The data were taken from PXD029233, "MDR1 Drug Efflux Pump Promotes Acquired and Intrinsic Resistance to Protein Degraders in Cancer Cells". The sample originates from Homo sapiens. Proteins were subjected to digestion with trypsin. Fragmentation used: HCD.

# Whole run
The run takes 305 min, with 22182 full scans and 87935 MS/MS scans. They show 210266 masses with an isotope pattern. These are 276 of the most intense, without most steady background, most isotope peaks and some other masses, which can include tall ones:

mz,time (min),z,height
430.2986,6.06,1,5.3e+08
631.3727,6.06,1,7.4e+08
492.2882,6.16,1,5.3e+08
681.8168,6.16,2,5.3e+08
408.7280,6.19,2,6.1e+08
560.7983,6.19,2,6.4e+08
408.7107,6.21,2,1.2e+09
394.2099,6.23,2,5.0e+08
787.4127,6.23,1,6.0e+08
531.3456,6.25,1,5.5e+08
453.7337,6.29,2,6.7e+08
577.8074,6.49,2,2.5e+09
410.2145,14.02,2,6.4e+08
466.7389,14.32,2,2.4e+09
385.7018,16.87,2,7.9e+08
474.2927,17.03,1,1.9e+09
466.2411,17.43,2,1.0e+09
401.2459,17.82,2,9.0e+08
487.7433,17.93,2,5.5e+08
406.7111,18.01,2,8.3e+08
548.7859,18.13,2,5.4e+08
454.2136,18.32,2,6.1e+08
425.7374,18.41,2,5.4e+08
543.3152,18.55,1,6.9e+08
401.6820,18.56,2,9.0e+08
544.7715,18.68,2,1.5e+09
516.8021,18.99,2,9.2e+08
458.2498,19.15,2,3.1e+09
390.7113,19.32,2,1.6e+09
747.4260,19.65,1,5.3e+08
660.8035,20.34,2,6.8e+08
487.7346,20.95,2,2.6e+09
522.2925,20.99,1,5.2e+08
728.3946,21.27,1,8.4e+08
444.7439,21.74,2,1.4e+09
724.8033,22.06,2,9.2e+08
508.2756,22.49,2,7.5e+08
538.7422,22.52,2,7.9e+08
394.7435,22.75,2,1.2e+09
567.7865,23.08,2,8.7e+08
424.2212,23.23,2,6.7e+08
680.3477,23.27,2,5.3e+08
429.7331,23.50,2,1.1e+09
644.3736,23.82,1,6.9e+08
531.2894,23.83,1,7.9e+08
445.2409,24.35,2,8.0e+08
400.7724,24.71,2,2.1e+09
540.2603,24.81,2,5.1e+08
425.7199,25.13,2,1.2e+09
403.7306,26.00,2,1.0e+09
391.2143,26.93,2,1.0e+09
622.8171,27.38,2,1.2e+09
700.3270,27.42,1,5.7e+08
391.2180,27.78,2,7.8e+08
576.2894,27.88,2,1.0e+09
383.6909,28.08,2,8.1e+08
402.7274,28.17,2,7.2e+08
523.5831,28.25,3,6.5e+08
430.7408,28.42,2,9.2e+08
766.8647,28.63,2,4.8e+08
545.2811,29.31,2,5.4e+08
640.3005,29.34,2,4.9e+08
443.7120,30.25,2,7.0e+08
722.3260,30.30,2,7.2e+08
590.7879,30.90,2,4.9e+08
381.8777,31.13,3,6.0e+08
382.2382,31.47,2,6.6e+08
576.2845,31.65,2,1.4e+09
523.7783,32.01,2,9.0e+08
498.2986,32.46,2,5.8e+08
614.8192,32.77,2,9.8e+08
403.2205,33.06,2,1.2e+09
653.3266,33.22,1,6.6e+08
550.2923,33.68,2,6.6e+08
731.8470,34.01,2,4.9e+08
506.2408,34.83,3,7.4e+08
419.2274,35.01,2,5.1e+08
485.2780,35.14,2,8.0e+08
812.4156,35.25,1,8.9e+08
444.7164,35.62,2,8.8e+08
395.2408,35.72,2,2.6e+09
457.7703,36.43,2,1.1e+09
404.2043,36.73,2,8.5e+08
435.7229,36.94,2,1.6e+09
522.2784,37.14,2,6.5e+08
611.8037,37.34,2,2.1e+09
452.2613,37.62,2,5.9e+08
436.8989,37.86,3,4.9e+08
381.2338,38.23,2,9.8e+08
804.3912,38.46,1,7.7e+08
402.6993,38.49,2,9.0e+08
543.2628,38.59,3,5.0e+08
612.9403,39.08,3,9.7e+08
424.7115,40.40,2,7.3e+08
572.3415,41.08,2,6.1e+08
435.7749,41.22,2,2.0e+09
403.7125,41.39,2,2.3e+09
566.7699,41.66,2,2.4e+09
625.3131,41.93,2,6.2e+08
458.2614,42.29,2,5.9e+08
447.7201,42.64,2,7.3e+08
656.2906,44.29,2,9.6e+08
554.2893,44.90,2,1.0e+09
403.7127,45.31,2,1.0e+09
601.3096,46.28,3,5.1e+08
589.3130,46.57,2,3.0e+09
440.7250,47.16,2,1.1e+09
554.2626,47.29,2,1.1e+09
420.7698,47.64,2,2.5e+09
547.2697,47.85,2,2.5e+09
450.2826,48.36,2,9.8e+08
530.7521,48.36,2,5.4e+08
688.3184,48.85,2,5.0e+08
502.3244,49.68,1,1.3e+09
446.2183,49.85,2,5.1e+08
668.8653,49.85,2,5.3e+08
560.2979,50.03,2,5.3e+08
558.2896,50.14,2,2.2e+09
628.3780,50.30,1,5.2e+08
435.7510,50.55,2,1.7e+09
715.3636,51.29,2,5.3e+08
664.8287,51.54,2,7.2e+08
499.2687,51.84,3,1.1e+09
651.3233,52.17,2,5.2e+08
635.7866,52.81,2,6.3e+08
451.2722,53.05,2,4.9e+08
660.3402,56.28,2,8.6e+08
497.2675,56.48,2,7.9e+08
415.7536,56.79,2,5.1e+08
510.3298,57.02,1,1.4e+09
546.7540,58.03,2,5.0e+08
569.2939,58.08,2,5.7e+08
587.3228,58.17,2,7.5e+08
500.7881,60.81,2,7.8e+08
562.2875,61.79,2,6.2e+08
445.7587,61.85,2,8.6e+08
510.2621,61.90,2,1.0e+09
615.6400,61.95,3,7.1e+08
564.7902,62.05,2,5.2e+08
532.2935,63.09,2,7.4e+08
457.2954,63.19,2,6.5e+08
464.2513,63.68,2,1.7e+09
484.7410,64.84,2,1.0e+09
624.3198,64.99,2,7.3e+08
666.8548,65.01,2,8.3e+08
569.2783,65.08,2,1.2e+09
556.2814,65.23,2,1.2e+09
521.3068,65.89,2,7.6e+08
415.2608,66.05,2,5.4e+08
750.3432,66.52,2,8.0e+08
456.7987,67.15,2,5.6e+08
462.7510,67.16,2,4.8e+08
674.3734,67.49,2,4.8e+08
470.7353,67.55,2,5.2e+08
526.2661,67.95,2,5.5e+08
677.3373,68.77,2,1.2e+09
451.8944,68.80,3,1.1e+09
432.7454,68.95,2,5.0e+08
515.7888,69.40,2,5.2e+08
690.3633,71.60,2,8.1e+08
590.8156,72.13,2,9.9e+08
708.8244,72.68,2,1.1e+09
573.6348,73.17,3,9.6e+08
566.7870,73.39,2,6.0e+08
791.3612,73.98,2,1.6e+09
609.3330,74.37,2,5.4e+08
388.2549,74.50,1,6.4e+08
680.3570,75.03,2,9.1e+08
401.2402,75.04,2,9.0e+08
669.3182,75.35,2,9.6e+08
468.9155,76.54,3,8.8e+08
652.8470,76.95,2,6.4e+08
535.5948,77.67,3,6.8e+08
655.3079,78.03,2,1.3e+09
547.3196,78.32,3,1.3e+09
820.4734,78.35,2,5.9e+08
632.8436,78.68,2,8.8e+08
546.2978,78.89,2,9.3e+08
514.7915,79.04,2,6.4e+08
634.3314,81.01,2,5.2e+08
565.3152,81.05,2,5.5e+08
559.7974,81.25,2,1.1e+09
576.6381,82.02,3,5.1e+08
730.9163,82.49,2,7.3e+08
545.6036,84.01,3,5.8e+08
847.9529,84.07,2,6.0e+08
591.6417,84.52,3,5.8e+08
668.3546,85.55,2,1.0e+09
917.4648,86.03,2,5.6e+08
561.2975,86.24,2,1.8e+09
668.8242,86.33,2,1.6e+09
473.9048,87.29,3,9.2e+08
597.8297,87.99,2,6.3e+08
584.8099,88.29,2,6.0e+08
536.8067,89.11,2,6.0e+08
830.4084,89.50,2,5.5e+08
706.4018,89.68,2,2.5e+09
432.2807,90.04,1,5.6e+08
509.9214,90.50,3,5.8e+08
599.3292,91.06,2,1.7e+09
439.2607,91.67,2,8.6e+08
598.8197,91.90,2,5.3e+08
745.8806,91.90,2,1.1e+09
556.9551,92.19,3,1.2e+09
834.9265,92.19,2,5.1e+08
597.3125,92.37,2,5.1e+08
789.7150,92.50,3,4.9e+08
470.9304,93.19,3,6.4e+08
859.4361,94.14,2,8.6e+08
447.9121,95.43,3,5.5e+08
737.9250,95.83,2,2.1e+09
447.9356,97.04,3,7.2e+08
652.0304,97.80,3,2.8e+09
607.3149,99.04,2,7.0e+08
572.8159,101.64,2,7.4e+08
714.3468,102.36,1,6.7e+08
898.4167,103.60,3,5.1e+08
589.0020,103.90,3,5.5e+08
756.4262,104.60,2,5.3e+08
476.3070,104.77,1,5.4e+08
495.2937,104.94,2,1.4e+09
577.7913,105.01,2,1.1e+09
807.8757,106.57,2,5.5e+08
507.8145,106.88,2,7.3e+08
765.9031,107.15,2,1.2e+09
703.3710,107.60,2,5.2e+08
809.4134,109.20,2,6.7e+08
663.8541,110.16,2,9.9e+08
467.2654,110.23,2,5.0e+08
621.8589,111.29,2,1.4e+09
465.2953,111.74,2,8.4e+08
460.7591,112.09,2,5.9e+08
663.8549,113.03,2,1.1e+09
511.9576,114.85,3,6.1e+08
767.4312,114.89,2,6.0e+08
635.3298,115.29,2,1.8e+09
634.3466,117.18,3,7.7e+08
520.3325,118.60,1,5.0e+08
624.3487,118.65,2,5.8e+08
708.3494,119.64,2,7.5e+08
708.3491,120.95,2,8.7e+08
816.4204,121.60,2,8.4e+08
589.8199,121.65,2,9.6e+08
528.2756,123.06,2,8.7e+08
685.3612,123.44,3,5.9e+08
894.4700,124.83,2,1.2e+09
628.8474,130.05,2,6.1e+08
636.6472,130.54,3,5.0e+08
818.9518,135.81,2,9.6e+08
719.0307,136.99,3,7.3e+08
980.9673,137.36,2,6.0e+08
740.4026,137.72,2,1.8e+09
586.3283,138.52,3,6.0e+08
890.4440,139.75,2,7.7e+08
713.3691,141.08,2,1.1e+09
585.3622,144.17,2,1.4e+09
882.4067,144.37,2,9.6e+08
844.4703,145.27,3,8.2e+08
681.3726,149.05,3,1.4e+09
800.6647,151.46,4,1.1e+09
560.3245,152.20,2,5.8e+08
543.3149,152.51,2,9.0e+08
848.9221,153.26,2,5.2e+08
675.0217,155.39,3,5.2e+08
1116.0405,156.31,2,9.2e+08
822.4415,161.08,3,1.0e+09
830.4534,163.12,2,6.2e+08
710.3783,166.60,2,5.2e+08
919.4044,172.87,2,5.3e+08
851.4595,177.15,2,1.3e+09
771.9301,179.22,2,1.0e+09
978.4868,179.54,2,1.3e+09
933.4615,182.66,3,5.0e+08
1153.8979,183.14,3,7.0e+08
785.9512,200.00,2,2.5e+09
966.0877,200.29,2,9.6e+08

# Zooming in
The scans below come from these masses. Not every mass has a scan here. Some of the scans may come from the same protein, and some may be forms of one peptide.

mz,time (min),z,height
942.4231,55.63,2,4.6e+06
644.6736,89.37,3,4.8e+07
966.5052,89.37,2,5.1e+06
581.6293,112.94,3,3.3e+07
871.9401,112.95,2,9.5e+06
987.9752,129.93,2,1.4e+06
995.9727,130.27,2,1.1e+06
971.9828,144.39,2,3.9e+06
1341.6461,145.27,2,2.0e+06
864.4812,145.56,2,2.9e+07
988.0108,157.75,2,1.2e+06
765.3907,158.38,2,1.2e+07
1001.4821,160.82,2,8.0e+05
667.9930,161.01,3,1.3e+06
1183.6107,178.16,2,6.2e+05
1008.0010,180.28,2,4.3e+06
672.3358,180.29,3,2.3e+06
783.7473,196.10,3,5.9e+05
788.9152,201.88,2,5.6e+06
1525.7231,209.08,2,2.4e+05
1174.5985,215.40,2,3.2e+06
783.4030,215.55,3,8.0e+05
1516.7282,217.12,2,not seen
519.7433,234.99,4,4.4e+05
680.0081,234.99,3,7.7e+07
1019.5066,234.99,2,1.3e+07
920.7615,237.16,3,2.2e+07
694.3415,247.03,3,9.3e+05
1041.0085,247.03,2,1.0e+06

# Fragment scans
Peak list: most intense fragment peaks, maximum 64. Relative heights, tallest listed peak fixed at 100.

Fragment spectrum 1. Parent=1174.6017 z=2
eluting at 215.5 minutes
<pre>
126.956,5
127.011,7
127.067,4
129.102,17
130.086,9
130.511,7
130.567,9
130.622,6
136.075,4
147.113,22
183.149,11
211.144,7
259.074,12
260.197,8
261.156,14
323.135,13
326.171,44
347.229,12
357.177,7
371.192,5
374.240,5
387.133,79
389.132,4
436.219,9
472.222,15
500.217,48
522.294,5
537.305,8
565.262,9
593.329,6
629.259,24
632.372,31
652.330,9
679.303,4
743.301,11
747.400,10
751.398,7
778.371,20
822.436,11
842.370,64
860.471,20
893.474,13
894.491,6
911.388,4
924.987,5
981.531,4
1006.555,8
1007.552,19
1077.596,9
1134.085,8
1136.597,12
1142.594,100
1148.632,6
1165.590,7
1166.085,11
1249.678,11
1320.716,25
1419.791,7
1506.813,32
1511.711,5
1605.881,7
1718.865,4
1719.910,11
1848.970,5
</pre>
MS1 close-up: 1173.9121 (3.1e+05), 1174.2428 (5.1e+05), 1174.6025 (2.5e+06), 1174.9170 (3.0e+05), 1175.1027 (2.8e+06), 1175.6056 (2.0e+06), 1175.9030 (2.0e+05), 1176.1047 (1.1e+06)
Matched peaks:
147.11 y1 +K
260.20 y2 +I
347.23 y3 +S
632.37 y5 +RE
747.40 y6 +D
1007.55 y8 +FL
1136.60 y9 +E
1249.68 y10 +L
1320.72 y11 +A
1419.79 y12 +V
1506.81 y13 +S
1605.88 y14 +V
1848.97 y16 +EN
924.99 y16^2
981.53 y17^2 +L
259.07 b2 +(-17.03)-QM(+15.99)
387.13 b3 +Q
500.22 b4 +L
629.26 b5 +E
743.30 b6 +N
842.37 b7 +V
129.10 y1-H2O
130.09 y1-NH3
323.14 b3-CH4SO
436.22 b4-CH4SO
565.26 b5-CH4SO
679.30 b6-CH4SO
778.37 b7-CH4SO
911.39 b8-H2O
472.22 a4
1142.59 prec-CH4SO^2
1165.59 prec-H2O^2
1166.09 prec-NH3^2
357.18 internal LEN
371.19 internal QLE
Proposed sequence: (-17.03)-QM(+15.99)QLENVSVALEFLDRESIK
How sure: 99%
Source protein: Filamin-A (FLNA, P21333) (or a close relative)

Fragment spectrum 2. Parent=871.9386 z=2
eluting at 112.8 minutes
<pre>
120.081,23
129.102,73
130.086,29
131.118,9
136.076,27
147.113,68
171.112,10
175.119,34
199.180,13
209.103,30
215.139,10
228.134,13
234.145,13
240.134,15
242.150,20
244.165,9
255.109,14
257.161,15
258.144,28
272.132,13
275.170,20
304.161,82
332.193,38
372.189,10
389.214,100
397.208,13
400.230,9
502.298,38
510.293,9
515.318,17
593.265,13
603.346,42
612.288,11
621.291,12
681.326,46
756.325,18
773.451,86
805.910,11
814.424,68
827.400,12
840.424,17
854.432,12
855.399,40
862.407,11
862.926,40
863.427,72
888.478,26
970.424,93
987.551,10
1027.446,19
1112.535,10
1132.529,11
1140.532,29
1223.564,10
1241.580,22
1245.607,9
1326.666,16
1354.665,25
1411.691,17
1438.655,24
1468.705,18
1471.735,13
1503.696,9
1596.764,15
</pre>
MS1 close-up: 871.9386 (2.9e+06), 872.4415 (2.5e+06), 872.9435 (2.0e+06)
Matched peaks:
147.11 y1 +K
275.17 y2 +Q
332.19 y3 +G
389.21 y4 +G
502.30 y5 +L
603.35 y6 +T
773.45 y8 +GL
888.48 y9 +N(+0.98)
987.55 y10 +V
1471.74 y14
814.42 y15^2 +R
272.13 b2 +DR
593.27 b5 +SSF
756.33 b6 +Y
855.40 b7 +V
970.42 b8 +N(+0.98)
1027.45 b9 +G
1140.53 b10 +L
1241.58 b11 +T
621.29 b11^2
1354.67 b12 +L
1411.69 b13 +G
1468.71 b14 +G
1596.76 b15 +Q
129.10 y1-H2O
130.09 y1-NH3
257.16 y2-H2O
258.14 y2-NH3
372.19 y4-NH3
805.91 y15-NH3^2
255.11 b2-NH3
1223.56 b11-H2O
612.29 b11-H2O^2
827.40 a7
1112.54 a10
1326.67 a12
862.93 prec-H2O^2
863.43 prec-NH3^2
171.11 internal GL
215.14 internal LT
228.13 internal LGG
120.08 Imm-F
136.08 Imm-Y
Proposed sequence: DRSSFYVN(+0.98)GLTLGGQK
How sure: 99%
Source protein: Profilin-1 (PFN1, P07737)

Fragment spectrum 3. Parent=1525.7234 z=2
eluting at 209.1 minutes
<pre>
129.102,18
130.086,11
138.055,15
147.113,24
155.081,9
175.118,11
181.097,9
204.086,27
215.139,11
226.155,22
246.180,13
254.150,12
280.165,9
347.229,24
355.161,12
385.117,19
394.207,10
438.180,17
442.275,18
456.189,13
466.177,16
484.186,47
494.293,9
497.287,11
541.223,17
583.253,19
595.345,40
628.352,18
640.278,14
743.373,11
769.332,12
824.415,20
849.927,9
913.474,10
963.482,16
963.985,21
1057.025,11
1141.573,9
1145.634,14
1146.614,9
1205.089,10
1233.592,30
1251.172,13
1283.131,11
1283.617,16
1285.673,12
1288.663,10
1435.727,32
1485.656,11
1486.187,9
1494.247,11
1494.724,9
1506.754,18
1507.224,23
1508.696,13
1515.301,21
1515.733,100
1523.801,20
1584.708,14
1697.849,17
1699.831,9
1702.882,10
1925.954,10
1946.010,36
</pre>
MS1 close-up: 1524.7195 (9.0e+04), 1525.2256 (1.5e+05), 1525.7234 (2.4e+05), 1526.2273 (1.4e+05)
Matched peaks:
147.11 y1 +K
246.18 y2 +V
347.23 y3 +T
494.29 y4 +F
595.35 y5 +T
824.42 y7 +ND
1697.85 y14
1925.95 y16 +ID
963.48 y16^2
1205.09 y21^2
1233.59 y22^2 +G
1283.13 y23^2 +V
129.10 y1-H2O
130.09 y1-NH3
254.15 internal PGV
355.16 internal GPAE
963.99 y16^2 M+1
Proposed sequence: C(+57.02)APGVVGPAEADIDFDIIRNDNDTFTVK as its M+1 isotope
How sure: 90%
Source protein: Filamin-A (FLNA, P21333)

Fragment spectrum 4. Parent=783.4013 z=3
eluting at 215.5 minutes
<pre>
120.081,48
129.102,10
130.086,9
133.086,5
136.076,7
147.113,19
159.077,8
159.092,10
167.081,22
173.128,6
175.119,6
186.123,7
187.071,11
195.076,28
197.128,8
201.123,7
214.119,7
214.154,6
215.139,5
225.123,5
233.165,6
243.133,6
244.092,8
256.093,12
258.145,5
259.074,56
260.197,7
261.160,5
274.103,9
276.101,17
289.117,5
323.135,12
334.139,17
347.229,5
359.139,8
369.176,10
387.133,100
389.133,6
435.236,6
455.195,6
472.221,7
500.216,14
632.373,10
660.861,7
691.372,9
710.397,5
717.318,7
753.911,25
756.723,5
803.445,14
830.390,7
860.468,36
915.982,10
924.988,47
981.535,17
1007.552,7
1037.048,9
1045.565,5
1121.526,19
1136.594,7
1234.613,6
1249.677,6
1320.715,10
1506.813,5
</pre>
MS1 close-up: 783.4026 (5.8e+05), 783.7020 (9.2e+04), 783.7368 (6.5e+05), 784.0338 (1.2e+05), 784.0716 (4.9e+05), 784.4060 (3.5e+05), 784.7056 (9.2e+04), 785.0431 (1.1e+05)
Same neutral mass as scan 1, at another charge and at about the same time. The peaks in common include scan 1's y5, y8, y9, y10, y11, y13, y16^2 and y17^2.
Matched peaks:
147.11 y1 +K
260.20 y2 +I
347.23 y3 +S
632.37 y5 +RE
1007.55 y8 +FLD
1136.59 y9 +E
1249.68 y10 +L
1320.72 y11 +A
660.86 y11^2
710.40 y12^2 +V
1506.81 y13 +S
753.91 y13^2
803.45 y14^2 +V
924.99 y16^2 +EN
981.54 y17^2 +L
1045.57 y18^2 +Q
259.07 b2 +(-17.03)-QM(+15.99)
387.13 b3 +Q
500.22 b4 +L
129.10 y1-H2O
130.09 y1-NH3
915.98 y16-H2O^2
1037.05 y18-NH3^2
195.08 b2-CH4SO
323.14 b3-CH4SO
359.14 a3
472.22 a4
173.13 internal SI-CO
186.12 internal NV-CO
201.12 internal SI
214.12 internal NV
215.14 internal LE-CO
225.12 internal LE-H2O
233.17 internal FL-CO
243.13 internal LE
244.09 internal EN
258.15 internal SVA
261.16 internal FL
276.10 internal M(+15.99)Q
120.08 Imm-F
Proposed sequence: (-17.03)-QM(+15.99)QLENVSVALEFLDRESIK
How sure: 99%
Source protein: Filamin-A (FLNA, P21333) (or a close relative)

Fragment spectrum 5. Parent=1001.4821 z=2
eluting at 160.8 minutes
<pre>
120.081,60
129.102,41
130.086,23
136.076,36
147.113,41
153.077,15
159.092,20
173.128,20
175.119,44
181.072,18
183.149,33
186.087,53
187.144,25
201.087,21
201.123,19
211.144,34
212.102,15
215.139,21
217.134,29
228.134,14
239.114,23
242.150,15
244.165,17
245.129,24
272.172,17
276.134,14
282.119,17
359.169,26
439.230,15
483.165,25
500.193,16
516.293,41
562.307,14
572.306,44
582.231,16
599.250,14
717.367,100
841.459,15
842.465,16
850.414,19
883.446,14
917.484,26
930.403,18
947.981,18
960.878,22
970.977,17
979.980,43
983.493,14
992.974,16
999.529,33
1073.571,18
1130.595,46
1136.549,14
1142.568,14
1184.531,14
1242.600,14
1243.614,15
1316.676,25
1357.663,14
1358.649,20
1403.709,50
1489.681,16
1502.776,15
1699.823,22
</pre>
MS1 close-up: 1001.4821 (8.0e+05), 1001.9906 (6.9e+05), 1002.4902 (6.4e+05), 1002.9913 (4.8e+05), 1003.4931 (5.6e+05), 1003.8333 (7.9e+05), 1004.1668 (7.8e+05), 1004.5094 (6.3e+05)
Matched peaks:
175.12 y1 +R
717.37 y6
917.48 y8 +SI
1073.57 y10 +GV
1130.60 y11 +G
1316.68 y12 +W
1403.71 y13 +S
1502.78 y14 +V
181.07 b1 +(+43.01)-H
282.12 b2 +T
500.19 b4 +AM(+15.99)
999.53 y9-NH3
153.08 a1
992.97 prec-NH3^2
120.08 Imm-F
159.09 Imm-W
Proposed sequence: (+43.01)-HTAM(+15.99)VSWGGVSIPNSPFR
How sure: 80%
Source protein: Filamin-A (FLNA, P21333), if the peptide is right

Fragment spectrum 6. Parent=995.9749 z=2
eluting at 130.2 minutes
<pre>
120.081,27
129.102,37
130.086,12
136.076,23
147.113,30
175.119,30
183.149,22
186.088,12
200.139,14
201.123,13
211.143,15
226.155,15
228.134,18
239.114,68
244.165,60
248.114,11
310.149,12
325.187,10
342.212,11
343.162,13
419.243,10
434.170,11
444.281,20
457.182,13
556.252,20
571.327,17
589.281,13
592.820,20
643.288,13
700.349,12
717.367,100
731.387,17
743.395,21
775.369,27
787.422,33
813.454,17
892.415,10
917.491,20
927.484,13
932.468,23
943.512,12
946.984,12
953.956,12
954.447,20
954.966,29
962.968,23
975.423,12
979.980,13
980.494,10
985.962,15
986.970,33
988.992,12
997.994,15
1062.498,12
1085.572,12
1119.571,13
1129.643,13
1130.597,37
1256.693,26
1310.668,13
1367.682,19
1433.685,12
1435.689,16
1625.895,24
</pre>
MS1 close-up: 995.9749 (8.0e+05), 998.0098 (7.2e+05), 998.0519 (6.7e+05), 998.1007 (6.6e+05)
Matched peaks:
175.12 y1 +R
419.24 y3 +PF
717.37 y6 +PNS
917.49 y8 +SI
1130.60 y11 +GGV
1435.69 y13 +SW(+31.99)
239.11 b2 +HT
310.15 b3 +A
457.18 b4 +M(+15.99)
556.25 b5 +V
643.29 b6 +S
700.35 y6-NH3
986.97 prec-H2O^2
325.19 internal IPN
120.08 Imm-F
Proposed sequence: HTAM(+15.99)VSW(+31.99)GGVSIPNSPFR
How sure: 90%
Source protein: Filamin-A (FLNA, P21333)

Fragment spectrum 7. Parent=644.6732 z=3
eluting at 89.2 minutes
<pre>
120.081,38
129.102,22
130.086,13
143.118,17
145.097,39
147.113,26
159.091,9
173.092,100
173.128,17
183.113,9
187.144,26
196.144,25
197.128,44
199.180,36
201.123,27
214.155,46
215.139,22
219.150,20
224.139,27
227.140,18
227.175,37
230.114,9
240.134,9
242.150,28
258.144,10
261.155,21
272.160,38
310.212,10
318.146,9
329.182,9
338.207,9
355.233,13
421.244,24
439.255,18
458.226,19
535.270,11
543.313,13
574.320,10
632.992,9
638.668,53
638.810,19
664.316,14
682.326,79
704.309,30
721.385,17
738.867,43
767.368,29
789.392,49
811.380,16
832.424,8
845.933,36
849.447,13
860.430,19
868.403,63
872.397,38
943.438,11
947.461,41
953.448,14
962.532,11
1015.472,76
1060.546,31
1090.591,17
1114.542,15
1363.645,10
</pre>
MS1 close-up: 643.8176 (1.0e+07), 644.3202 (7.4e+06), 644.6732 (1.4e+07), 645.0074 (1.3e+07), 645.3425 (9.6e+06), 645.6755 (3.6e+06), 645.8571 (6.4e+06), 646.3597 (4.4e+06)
Matched peaks:
147.11 y1 +K
261.16 y2 +N
947.46 y8
1060.55 y9 +L
638.81 y11^2 +SE
1363.65 y12 +S
682.33 y12^2
738.87 y13^2 +L
789.39 y14^2 +T
845.93 y15^2 +L
242.15 b2 +QL
355.23 b3 +L
129.10 y1-H2O
130.09 y1-NH3
224.14 b2-H2O
338.21 b3-NH3
439.26 b4-NH3
214.16 a2
638.67 prec-H2O^3
329.18 internal LSQ
458.23 internal ELSQ
Proposed sequence: QLLTLSSELSQARDENK
How sure: 99%
Source protein: Ezrin (EZR, P15311)

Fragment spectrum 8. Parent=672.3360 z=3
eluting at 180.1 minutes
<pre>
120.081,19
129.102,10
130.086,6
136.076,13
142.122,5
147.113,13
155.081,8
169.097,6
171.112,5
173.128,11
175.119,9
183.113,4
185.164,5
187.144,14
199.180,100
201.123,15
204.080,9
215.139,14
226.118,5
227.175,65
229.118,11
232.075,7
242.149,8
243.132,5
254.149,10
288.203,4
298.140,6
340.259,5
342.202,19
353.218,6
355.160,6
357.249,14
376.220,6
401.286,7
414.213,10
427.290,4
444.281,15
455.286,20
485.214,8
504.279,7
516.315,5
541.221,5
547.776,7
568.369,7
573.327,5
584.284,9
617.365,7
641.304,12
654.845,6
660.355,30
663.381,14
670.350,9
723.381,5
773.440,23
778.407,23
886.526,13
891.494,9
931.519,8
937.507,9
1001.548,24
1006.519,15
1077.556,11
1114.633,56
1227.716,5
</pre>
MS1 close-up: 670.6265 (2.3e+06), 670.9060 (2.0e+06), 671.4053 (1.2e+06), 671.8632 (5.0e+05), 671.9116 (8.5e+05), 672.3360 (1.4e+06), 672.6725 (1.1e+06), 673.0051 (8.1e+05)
Matched peaks:
175.12 y1 +R
288.20 y2 +I
401.29 y3 +I
516.32 y4 +D
663.38 y5 +F
778.41 y6 +D
891.49 y7 +I
1006.52 y8 +D
1077.56 y9 +A
232.08 b2 +C(+57.02)A
485.21 b5 +PGV
584.28 b6 +V
641.30 b7 +G
204.08 a2
120.08 Imm-F
Proposed sequence: C(+57.02)APGVVGPAEADIDFDIIR
How sure: 99%
Source protein: Filamin-A (FLNA, P21333)

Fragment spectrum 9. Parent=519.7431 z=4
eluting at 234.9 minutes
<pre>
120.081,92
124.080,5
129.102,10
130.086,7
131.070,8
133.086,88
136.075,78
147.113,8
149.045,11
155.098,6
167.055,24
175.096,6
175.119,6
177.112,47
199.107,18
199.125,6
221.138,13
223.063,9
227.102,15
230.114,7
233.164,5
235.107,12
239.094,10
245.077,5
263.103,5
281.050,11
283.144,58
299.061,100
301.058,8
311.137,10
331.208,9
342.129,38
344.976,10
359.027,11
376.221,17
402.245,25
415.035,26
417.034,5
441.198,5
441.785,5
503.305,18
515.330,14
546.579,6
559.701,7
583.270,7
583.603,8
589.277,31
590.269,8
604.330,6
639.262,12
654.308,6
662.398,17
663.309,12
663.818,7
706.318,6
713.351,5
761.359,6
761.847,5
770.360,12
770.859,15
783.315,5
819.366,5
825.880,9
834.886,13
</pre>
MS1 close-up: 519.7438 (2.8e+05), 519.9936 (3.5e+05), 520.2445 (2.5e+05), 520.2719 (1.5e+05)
Matched peaks:
147.11 y1 +K
376.22 y3 +TQ
604.33 y5 +DI
663.31 y11^2
770.36 y13^2 +DV
834.89 y14^2 +E
311.14 b2 +FY
129.10 y1-H2O
130.09 y1-NH3
654.31 y11-H2O^2
761.36 y13-H2O^2
761.85 y13-NH3^2
825.88 y14-H2O^2
283.14 a2
342.13 internal PED
441.20 internal PEDV
120.08 Imm-F
136.08 Imm-Y
770.86 y13^2 M+1
Proposed sequence: FYPEDVAEELIQDITQK, carrying a calcium ion in place of two protons (+37.947 Da) at an undetermined site
How sure: 40%
Source protein: Ezrin (EZR, P15311), if the peptide is right

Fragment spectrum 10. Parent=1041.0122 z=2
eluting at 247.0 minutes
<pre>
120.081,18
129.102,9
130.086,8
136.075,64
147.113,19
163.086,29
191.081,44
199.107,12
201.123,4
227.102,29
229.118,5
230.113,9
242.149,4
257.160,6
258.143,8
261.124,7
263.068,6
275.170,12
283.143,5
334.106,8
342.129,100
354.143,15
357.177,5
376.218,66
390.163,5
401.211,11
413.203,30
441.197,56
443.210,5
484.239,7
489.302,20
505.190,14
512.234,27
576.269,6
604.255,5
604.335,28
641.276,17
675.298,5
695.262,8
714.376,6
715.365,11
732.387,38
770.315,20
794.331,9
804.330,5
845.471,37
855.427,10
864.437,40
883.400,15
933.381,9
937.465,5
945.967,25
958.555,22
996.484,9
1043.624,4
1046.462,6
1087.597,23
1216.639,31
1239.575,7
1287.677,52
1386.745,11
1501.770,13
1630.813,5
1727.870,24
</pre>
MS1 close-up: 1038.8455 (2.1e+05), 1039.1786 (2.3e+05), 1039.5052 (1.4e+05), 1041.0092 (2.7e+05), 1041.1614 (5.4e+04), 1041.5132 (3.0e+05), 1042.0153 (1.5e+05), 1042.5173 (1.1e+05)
Matched peaks:
147.11 y1 +K
275.17 y2 +Q
376.22 y3 +T
489.30 y4 +I
732.39 y6 +QD
845.47 y7 +I
958.56 y8 +L
1087.60 y9 +E
1216.64 y10 +E
1287.68 y11 +A
1386.75 y12 +V
1501.77 y13 +D
1630.81 y14 +E
1727.87 y15 +P
864.44 y15^2
945.97 y16^2 +Y
191.08 b1 +(+43.01)-F
354.14 b2 +Y
695.26 b5 +PED
794.33 b6 +V
129.10 y1-H2O
130.09 y1-NH3
257.16 y2-H2O
258.14 y2-NH3
714.38 y6-H2O
715.37 y6-NH3
855.43 y15-H2O^2
163.09 a1
199.11 internal PE-CO
201.12 internal DI-CO
227.10 internal PE
229.12 internal DI
230.11 internal TQ
242.15 internal IQ
261.12 internal YP
342.13 internal PED
357.18 internal IQD
390.16 internal YPE
441.20 internal PEDV
443.21 internal AEEL
505.19 internal YPED
512.23 internal PEDVA
641.28 internal PEDVAE
120.08 Imm-F
136.08 Imm-Y
Proposed sequence: (+43.01)-FYPEDVAEELIQDITQK
How sure: 80%
Source protein: Ezrin (EZR, P15311), if the peptide is right

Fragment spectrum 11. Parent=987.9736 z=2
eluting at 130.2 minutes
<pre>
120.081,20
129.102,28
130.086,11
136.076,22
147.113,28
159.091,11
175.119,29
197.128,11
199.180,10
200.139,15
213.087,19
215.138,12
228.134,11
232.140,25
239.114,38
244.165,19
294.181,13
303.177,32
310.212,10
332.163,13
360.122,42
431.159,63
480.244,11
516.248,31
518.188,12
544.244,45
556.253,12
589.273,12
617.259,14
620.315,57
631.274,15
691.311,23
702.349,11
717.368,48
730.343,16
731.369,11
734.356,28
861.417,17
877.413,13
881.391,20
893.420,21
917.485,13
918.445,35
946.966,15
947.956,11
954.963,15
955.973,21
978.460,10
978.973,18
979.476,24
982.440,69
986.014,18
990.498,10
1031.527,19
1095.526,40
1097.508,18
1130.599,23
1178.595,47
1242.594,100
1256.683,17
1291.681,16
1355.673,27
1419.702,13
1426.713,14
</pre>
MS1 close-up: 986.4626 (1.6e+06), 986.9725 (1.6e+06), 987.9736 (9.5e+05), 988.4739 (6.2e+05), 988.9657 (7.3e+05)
Matched peaks:
175.12 y1 +R
620.32 y5
717.37 y6 +P
917.49 y8 +SI
1130.60 y11 +GGV
1419.70 y13 +SW(+15.99)
239.11 b2 +HT
556.25 b5 +AM(+15.99)V
955.97 prec-CH4SO^2
978.97 prec-H2O^2
332.16 internal SPF
120.08 Imm-F
159.09 Imm-W
979.48 prec-H2O^2 M+1
Proposed sequence: HTAM(+15.99)VSW(+15.99)GGVSIPNSPFR
How sure: 40%
Source protein: Filamin-A (FLNA, P21333), if the peptide is right

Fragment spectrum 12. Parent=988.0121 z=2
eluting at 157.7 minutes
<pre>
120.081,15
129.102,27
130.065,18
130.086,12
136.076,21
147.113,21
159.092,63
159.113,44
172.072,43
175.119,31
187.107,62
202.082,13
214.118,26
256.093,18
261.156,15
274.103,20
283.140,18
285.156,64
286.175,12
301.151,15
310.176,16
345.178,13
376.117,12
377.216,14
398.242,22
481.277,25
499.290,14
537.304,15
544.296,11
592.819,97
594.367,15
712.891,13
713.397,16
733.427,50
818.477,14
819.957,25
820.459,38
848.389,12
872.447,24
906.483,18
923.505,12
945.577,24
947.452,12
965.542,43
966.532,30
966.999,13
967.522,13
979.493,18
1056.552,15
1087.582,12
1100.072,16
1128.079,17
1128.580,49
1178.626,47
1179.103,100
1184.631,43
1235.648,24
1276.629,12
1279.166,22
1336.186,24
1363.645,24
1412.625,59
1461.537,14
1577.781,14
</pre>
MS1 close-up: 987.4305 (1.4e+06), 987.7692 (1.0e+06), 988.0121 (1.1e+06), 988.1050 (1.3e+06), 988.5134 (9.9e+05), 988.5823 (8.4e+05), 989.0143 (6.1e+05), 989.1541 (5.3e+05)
Against scan 7, this peptide measures about 43.01 Da heavier. Recurring here: that scan's y1, y2, y8 and y12. Shifted by that mass: that scan's b2 to 285.16, b3 to 398.24.
Matched peaks:
147.11 y1 +K
261.16 y2 +N
947.45 y8
1363.65 y12
1577.78 y14 +TL
172.07 b1 +(+43.01)-Q
285.16 b2 +L
398.24 b3 +L
499.29 b4 +T
129.10 y1-H2O
130.09 y1-NH3
481.28 b4-H2O
594.37 b5-H2O
979.49 prec-NH3^2
Proposed sequence: (+43.01)-QLLTLSSELSQARDENK
How sure: 90%
Source protein: Ezrin (EZR, P15311)

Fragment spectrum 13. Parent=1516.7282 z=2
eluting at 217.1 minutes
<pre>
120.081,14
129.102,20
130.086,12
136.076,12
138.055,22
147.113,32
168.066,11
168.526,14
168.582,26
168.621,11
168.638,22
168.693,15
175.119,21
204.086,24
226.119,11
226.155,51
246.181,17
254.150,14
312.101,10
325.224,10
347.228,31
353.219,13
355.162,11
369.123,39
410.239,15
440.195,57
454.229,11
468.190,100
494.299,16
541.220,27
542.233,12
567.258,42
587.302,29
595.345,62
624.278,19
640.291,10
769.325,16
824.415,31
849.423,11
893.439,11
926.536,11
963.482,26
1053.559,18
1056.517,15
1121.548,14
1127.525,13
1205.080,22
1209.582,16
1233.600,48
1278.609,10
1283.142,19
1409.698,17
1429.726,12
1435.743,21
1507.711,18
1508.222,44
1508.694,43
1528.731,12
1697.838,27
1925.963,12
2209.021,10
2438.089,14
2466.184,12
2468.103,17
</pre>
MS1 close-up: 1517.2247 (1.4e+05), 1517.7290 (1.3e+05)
Matched peaks:
147.11 y1 +K
246.18 y2 +V
347.23 y3 +T
494.30 y4 +F
595.35 y5 +T
824.42 y7 +ND
1209.58 y10 +RND
1435.74 y12 +II
1697.84 y14 +FD
849.42 y14^2
1925.96 y16 +ID
963.48 y16^2
1056.52 y18^2 +AD
1205.08 y21^2 +PAE
2466.18 y22 +G
1233.60 y22^2
1409.70 y26^2
312.10 b3 +C(+39.99)AP
369.12 b4 +G
468.19 b5 +V
567.26 b6 +V
624.28 b7 +G
2209.02 b21
2438.09 b23 +ND
129.10 y1-H2O
130.09 y1-NH3
440.20 a5
1507.71 prec-H2O^2
226.12 internal APG
254.15 internal PGV
353.22 internal PGVV
355.16 internal GPAE
410.24 internal PGVVG
120.08 Imm-F
1508.22 prec-H2O^2 M+1
Proposed sequence: C(+39.99)APGVVGPAEADIDFDIIRNDNDTFTVK
How sure: 75%
Source protein: Filamin-A (FLNA, P21333), if the peptide is right

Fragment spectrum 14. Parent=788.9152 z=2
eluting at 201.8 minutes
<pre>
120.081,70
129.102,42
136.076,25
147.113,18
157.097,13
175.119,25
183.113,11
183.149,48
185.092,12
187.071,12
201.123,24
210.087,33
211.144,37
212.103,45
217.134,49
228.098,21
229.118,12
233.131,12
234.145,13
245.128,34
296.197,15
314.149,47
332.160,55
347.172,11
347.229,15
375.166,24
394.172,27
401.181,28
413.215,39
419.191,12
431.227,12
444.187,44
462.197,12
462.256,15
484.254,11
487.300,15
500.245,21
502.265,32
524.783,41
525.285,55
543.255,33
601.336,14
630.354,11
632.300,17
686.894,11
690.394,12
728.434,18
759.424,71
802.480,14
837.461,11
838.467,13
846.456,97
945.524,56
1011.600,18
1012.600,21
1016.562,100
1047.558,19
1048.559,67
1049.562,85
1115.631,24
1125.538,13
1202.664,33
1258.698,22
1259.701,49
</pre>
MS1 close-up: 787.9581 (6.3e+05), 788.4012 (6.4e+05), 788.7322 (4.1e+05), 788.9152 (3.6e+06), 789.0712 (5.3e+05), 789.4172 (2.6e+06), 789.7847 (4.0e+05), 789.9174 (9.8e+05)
Matched peaks:
147.11 y1 +K
234.15 y2 +S
347.23 y3 +L
462.26 y4 +D
759.42 y7 +PSL
846.46 y8 +S
945.52 y9 +V
1016.56 y10 +A
1115.63 y11 +V
1202.66 y12 +S
228.10 b2 +(+43.01)-SP
375.17 b3 +F
462.20 b4 +S
632.30 b6 +VA
129.10 y1-H2O
210.09 b2-H2O
444.19 b4-H2O
543.26 b5-H2O
347.17 a3
314.15 internal PFS-H2O
332.16 internal PFS
431.23 internal PFSV
502.27 internal PFSVA
601.34 internal PFSVAV
120.08 Imm-F
Proposed sequence: (+43.01)-SPFSVAVSPSLDLSK
How sure: 85%
Source protein: Filamin-A (FLNA, P21333)

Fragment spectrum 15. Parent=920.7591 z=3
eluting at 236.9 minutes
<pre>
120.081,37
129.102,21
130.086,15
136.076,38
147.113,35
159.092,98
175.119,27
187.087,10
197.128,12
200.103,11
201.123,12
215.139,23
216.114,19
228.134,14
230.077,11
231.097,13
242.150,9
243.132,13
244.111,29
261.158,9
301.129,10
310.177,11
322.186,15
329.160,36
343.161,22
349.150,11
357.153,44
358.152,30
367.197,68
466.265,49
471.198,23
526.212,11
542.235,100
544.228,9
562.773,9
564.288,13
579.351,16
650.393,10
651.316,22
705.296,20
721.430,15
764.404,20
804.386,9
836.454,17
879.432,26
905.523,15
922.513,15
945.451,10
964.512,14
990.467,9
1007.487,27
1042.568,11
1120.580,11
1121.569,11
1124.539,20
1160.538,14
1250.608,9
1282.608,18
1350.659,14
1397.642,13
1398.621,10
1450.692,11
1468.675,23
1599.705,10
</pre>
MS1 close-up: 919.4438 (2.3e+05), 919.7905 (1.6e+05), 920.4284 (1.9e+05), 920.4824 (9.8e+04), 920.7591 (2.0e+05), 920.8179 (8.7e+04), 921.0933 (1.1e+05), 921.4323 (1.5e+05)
Matched peaks:
147.11 y1 +K
310.18 y2 +Y
367.20 y3 +G
466.27 y4 +V
579.35 y5 +I
650.39 y6 +A
721.43 y7 +A
836.45 y8 +D
964.51 y9 +Q
1124.54 y10 +C(+57.02)
562.77 y10^2
1282.61 y12 +GT
1397.64 y13 +D
1468.68 y14 +A
1599.71 y15 +M
358.15 b3 +(+43.01)-AGW
129.10 y1-H2O
130.09 y1-NH3
526.21 b5-NH3
343.16 internal IDN
349.15 internal NAY
136.08 Imm-Y
159.09 Imm-W
Proposed sequence: (+43.01)-AGWNAYIDNLMADGTC(+57.02)QDAAIVGYK
How sure: 45%
Source protein: Profilin-1 (PFN1, P07737), if the peptide is right

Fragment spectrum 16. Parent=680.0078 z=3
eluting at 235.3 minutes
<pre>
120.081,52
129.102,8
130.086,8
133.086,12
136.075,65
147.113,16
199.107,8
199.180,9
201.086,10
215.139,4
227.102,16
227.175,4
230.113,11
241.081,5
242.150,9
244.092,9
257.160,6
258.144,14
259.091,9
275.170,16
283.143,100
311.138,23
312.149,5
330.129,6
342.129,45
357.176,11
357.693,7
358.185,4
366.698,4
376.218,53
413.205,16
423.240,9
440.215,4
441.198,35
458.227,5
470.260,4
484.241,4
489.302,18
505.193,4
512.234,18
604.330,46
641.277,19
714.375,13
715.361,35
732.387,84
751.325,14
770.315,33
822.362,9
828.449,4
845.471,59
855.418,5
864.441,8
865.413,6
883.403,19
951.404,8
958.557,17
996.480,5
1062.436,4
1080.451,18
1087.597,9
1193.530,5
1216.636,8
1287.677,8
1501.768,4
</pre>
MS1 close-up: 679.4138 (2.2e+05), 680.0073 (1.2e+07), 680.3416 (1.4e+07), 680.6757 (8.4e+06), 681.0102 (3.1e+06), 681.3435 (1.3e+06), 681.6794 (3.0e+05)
Matched peaks:
147.11 y1 +K
275.17 y2 +Q
376.22 y3 +T
489.30 y4 +I
604.33 y5 +D
732.39 y6 +Q
366.70 y6^2
845.47 y7 +I
423.24 y7^2
958.56 y8 +L
1087.60 y9 +E
1216.64 y10 +E
1287.68 y11 +A
1501.77 y13 +DV
864.44 y15^2 +PE
311.14 b2 +FY
751.33 b6
822.36 b7 +A
951.40 b8 +E
1080.45 b9 +E
1193.53 b10 +L
129.10 y1-H2O
130.09 y1-NH3
257.16 y2-H2O
258.14 y2-NH3
714.38 y6-H2O
715.36 y6-NH3
357.69 y6-H2O^2
358.19 y6-NH3^2
828.45 y7-NH3
1062.44 b9-H2O
283.14 a2
199.11 internal PE-CO
199.18 internal LI-CO
201.09 internal AE
215.14 internal IT
227.10 internal PE
227.18 internal LI
230.11 internal TQ
241.08 internal EE-H2O
242.15 internal IQ
244.09 internal QD
259.09 internal EE
330.13 internal AEE
342.13 internal PED
357.18 internal IQD
441.20 internal PEDV
458.23 internal QDIT
470.26 internal LIQD
505.19 internal YPED
512.23 internal PEDVA
641.28 internal PEDVAE
120.08 Imm-F
136.08 Imm-Y
Proposed sequence: FYPEDVAEELIQDITQK
How sure: 99%
Source protein: Ezrin (EZR, P15311)

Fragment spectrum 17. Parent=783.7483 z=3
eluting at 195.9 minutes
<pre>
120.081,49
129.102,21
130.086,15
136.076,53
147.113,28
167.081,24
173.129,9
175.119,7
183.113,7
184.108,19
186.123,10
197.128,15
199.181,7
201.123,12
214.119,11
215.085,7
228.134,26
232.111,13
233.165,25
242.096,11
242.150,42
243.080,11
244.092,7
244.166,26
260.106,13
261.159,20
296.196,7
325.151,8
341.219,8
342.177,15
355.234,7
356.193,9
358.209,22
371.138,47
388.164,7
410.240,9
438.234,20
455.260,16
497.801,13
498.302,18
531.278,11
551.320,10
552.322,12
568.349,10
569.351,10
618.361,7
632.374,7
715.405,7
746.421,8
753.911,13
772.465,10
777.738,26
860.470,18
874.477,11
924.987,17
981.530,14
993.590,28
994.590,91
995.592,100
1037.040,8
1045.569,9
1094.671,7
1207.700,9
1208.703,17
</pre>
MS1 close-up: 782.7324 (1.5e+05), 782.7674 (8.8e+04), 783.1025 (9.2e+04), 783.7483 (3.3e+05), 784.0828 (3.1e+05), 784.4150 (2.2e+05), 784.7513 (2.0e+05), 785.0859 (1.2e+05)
Compared with scan 1, this peptide measures about 1.03 Da heavier. Recurring here: that scan's y1, y5, y16^2 and y17^2. Moved by the same mass: scan 1's b2 to 260.11, b3 to 388.16.
Matched peaks:
147.11 y1 +K
632.37 y5
753.91 y13^2
924.99 y16^2 +ENV
981.53 y17^2 +L
1045.57 y18^2 +Q
260.11 b2 +QM
388.16 b3 +Q
129.10 y1-H2O
130.09 y1-NH3
1037.04 y18-NH3^2
242.10 b2-H2O
243.08 b2-NH3
371.14 b3-NH3
232.11 a2
777.74 prec-H2O^3
120.08 Imm-F
Proposed sequence: QMQLENVSVALEFLDRESIK
How sure: 90%
Source protein: Filamin-A (FLNA, P21333) (or a close relative)

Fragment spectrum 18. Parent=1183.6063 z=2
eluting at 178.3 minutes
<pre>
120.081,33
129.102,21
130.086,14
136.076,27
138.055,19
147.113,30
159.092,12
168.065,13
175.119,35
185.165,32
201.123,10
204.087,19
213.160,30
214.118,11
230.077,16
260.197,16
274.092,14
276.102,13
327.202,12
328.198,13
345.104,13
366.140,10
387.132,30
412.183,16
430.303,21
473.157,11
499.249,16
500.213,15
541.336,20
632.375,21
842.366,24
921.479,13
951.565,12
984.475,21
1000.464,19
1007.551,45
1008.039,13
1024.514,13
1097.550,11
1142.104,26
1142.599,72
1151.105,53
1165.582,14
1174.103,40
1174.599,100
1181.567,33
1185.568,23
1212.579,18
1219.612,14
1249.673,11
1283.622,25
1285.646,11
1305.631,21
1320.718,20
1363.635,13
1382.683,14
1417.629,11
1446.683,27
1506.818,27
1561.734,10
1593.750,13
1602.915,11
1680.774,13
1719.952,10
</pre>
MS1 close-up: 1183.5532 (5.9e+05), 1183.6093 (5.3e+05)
Matched peaks:
147.11 y1 +K
260.20 y2 +I
632.38 y5 +RES
1007.55 y8 +FLD
1249.67 y10 +LE
1320.72 y11 +A
1506.82 y13 +SV
1719.95 y15 +NV
276.10 b2 +QM(+15.99)
129.10 y1-H2O
130.09 y1-NH3
387.13 b3-NH3
500.21 b4-NH3
842.37 b7-NH3
1212.58 b11-NH3
1151.11 prec-CH4SO^2
1174.10 prec-H2O^2
1174.60 prec-NH3^2
120.08 Imm-F
Proposed sequence: QM(+15.99)QLENVSVALEFLDRESIK as its M+1 isotope
How sure: 80%
Runners-up: QM(+15.99)Q(+0.98)LENVSVALEFLDRESIK - 5%
A deamidated peptide is hard to tell from a heavier isotope of the unmodified one.
Source protein: Filamin-A (FLNA, P21333) (or a close relative)

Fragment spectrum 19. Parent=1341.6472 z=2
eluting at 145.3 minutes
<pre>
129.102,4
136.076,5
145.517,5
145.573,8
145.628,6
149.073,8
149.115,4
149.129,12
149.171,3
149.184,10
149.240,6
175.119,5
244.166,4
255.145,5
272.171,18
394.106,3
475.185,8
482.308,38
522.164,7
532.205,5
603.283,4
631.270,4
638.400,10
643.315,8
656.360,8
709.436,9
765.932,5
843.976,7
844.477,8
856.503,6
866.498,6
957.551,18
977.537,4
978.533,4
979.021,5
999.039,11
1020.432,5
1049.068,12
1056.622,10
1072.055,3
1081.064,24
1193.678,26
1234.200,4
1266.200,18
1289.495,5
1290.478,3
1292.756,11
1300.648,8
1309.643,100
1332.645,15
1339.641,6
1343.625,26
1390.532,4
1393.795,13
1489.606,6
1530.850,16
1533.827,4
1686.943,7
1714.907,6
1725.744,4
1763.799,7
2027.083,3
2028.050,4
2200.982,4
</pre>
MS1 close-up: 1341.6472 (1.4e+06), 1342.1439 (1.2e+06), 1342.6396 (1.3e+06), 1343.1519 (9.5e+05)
Matched peaks:
175.12 y1 +R
272.17 y2 +P
482.31 y4 +PI
638.40 y6 +GV
709.44 y7 +A
856.50 y8 +F
957.55 y9 +T
1056.62 y10 +V
1193.68 y11 +H
1292.76 y12 +V
1393.80 y13 +T
1530.85 y14 +H
765.93 y14^2
1686.94 y16 +GV
843.98 y16^2
1081.06 y20^2
394.11 b3 +C(+39.99)SY
522.16 b4 +Q
1289.50 b11
1390.53 b12 +T
1489.61 b13 +V
1725.74 b15 +HV
2200.98 b20
255.15 y2-NH3
1049.07 y20-CH4SO^2
1072.06 y20-H2O^2
1309.64 prec-CH4SO^2
1332.65 prec-H2O^2
475.19 internal PTM(+15.99)E
532.21 internal PTM(+15.99)EG
136.08 Imm-Y
844.48 y16^2 M+1
Proposed sequence: C(+39.99)SYQPTM(+15.99)EGVHTVHVTFAGVPIPR
How sure: 70%
Source protein: Filamin-A (FLNA, P21333), if the peptide is right

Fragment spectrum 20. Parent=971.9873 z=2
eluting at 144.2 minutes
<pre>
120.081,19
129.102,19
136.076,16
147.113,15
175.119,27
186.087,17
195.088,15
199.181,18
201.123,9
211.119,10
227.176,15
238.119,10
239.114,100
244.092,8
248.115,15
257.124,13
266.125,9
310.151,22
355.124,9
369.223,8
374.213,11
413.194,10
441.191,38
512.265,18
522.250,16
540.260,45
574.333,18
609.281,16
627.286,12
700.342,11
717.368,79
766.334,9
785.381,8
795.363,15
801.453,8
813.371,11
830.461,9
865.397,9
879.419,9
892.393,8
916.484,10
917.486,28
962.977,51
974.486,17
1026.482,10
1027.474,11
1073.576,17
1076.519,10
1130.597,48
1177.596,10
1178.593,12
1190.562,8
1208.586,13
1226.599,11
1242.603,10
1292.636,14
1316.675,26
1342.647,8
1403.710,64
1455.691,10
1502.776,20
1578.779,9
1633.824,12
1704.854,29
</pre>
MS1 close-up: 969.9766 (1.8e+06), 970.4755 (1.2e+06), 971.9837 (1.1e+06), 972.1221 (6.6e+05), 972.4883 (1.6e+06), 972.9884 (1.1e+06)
Relative to scan 6, this peptide measures about 47.98 Da lighter. The peaks in common include scan 6's b2, b3, y1, y6, y8 and y11.
Matched peaks:
175.12 y1 +R
717.37 y6
917.49 y8 +SI
1073.58 y10 +GV
1130.60 y11 +G
1316.68 y12 +W
1403.71 y13 +S
1502.78 y14 +V
1633.82 y15 +M
1704.85 y16 +A
239.11 b2 +HT
310.15 b3 +A
441.19 b4 +M
540.26 b5 +V
627.29 b6 +S
813.37 b7 +W
1026.48 b10 +GGV
1226.60 b12 +SI
700.34 y6-NH3
522.25 b5-H2O
609.28 b6-H2O
795.36 b7-H2O
1208.59 b12-H2O
211.12 a2
413.19 a4
512.27 a5
785.38 a7
962.98 prec-H2O^2
201.12 internal SI
120.08 Imm-F
Proposed sequence: HTAMVSWGGVSIPNSPFR
How sure: 99%
Source protein: Filamin-A (FLNA, P21333)

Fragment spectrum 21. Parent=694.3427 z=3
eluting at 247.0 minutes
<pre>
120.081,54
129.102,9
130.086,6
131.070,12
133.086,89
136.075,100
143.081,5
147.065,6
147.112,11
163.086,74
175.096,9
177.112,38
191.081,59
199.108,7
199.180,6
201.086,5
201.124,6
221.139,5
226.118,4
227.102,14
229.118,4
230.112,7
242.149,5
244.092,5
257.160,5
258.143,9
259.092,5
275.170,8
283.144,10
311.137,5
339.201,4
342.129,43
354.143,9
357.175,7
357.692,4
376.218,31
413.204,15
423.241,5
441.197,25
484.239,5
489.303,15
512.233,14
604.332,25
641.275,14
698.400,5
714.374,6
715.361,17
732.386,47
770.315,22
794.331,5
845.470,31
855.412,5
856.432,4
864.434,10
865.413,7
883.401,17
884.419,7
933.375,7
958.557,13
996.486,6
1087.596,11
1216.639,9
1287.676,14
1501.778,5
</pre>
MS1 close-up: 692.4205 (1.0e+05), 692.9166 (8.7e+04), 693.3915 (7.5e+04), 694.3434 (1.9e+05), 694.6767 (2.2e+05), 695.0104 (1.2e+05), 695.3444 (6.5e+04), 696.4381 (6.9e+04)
Relative to scan 16, the neutral mass is about 43.00 Da heavier. Recurring here: scan 16's y7, y7^2, y8, y9, y10, y11, y13 and y15^2. Moved by the same mass: that scan's b2 to 354.14, b6 to 794.33.
Matched peaks:
147.11 y1 +K
275.17 y2 +Q
376.22 y3 +T
489.30 y4 +I
604.33 y5 +D
732.39 y6 +Q
845.47 y7 +I
423.24 y7^2
958.56 y8 +L
1087.60 y9 +E
1216.64 y10 +E
1287.68 y11 +A
1501.78 y13 +DV
864.43 y15^2 +PE
191.08 b1 +(+43.01)-F
354.14 b2 +Y
794.33 b6
129.10 y1-H2O
130.09 y1-NH3
257.16 y2-H2O
258.14 y2-NH3
714.37 y6-H2O
715.36 y6-NH3
357.69 y6-H2O^2
163.09 a1
199.11 internal PE-CO
201.09 internal AE
201.12 internal DI-CO
227.10 internal PE
229.12 internal DI
230.11 internal TQ
242.15 internal IQ
244.09 internal QD
259.09 internal EE
342.13 internal PED
357.18 internal IQD
441.20 internal PEDV
512.23 internal PEDVA
641.28 internal PEDVAE
120.08 Imm-F
136.08 Imm-Y
Proposed sequence: (+43.01)-FYPEDVAEELIQDITQK
How sure: 85%
Source protein: Ezrin (EZR, P15311)

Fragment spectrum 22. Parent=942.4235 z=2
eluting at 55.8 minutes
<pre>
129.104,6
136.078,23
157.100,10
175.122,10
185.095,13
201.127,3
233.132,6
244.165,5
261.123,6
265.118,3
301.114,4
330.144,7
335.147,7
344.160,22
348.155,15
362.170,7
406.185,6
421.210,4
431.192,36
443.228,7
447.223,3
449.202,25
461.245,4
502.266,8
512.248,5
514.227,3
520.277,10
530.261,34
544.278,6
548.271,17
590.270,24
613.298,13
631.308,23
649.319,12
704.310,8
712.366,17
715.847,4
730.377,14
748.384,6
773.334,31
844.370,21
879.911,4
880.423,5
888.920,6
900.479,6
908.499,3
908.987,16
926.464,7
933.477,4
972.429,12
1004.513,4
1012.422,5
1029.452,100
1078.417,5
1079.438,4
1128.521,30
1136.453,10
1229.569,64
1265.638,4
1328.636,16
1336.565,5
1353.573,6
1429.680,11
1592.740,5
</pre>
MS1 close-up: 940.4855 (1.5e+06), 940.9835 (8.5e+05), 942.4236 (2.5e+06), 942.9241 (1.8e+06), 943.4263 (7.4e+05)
Matched peaks: nothing assigned
Proposed sequence: unassigned

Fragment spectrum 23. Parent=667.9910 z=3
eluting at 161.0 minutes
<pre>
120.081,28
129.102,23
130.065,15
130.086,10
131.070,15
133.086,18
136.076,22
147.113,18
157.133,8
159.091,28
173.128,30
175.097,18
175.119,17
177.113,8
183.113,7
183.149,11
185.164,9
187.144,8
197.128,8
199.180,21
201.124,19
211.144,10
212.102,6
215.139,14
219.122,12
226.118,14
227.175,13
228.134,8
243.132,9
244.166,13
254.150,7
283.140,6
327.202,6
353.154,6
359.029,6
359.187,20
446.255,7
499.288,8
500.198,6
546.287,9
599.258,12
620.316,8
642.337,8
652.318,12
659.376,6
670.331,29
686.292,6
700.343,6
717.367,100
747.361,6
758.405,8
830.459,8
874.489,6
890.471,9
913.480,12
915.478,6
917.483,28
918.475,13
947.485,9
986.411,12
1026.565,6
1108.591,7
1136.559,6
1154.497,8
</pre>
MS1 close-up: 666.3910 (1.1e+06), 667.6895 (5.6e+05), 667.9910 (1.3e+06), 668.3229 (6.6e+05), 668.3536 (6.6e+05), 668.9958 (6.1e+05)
Compared with scan 6, the neutral mass is about 11.02 Da heavier. Recurring here: that scan's y1, y6 and y8.
Matched peaks:
175.12 y1 +R
620.32 y5
717.37 y6 +P
359.19 y6^2
830.46 y7 +I
917.48 y8 +S
353.15 b3 +(+43.01)-HTA
500.20 b4 +M(+15.99)
599.26 b5 +V
686.29 b6 +S
986.41 b9 +WGG
700.34 y6-NH3
1154.50 b11-H2O
120.08 Imm-F
159.09 Imm-W
Proposed sequence: (+43.01)-HTAM(+15.99)VSWGGVSIPNSPFR
How sure: 80%
Source protein: Filamin-A (FLNA, P21333), if the peptide is right

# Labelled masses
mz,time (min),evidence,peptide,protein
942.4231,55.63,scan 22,unknown,-
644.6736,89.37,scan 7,QLLTLSSELSQARDENK,EZR
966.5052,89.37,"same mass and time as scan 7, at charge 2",QLLTLSSELSQARDENK,EZR
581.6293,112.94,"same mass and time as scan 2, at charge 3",DRSSFYVN(+0.98)GLTLGGQK,PFN1
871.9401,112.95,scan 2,DRSSFYVN(+0.98)GLTLGGQK,PFN1
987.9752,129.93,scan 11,HTAM(+15.99)VSW(+15.99)GGVSIPNSPFR (only a guess),"FLNA, if the peptide is right"
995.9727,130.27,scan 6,HTAM(+15.99)VSW(+31.99)GGVSIPNSPFR,FLNA
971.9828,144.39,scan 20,HTAMVSWGGVSIPNSPFR,FLNA
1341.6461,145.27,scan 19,C(+39.99)SYQPTM(+15.99)EGVHTVHVTFAGVPIPR (uncertain),"FLNA, if the peptide is right"
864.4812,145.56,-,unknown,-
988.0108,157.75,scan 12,(+43.01)-QLLTLSSELSQARDENK,EZR
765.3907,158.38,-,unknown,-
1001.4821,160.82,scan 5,(+43.01)-HTAM(+15.99)VSWGGVSIPNSPFR (uncertain),"FLNA, if the peptide is right"
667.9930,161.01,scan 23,(+43.01)-HTAM(+15.99)VSWGGVSIPNSPFR (uncertain),"FLNA, if the peptide is right"
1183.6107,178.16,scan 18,QM(+15.99)QLENVSVALEFLDRESIK as its M+1 isotope (uncertain),FLNA (or a close relative)
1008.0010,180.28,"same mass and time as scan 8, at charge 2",C(+57.02)APGVVGPAEADIDFDIIR,FLNA
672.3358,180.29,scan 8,C(+57.02)APGVVGPAEADIDFDIIR,FLNA
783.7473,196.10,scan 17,QMQLENVSVALEFLDRESIK,FLNA (or a close relative)
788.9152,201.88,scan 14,(+43.01)-SPFSVAVSPSLDLSK,FLNA
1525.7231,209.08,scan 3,C(+57.02)APGVVGPAEADIDFDIIRNDNDTFTVK as its M+1 isotope,FLNA
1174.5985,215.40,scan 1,(-17.03)-QM(+15.99)QLENVSVALEFLDRESIK,FLNA (or a close relative)
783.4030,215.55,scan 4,(-17.03)-QM(+15.99)QLENVSVALEFLDRESIK,FLNA (or a close relative)
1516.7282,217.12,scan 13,C(+39.99)APGVVGPAEADIDFDIIRNDNDTFTVK (uncertain),"FLNA, if the peptide is right"
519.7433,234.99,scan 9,"FYPEDVAEELIQDITQK plus a calcium ion in place of two protons (+37.947 Da), site not determined (only a guess)","EZR, if the peptide is right"
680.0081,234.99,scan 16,FYPEDVAEELIQDITQK,EZR
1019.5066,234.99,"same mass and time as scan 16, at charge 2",FYPEDVAEELIQDITQK,EZR
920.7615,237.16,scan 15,(+43.01)-AGWNAYIDNLMADGTC(+57.02)QDAAIVGYK (only a guess),"PFN1, if the peptide is right"
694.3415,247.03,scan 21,(+43.01)-FYPEDVAEELIQDITQK,EZR
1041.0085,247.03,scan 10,(+43.01)-FYPEDVAEELIQDITQK (uncertain),"EZR, if the peptide is right"

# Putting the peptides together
- Scans 1, 3, 4, 6, 8, 14, 17, 18 and 20: 5 peptides of Filamin-A (FLNA, P21333). These scans cover residues 101-120, 743-760, 810-837 and 959-973 of its 2647 residues. 1 of the peptides could also come from a close relative. Scans 5, 11, 13, 19 and 23 may belong here too.
- Scans 7, 12, 16 and 21: 2 peptides of Ezrin (EZR, P15311). These scans cover residues 84-100 and 530-546 of its 586 residues. Scans 9 and 10 may belong here too.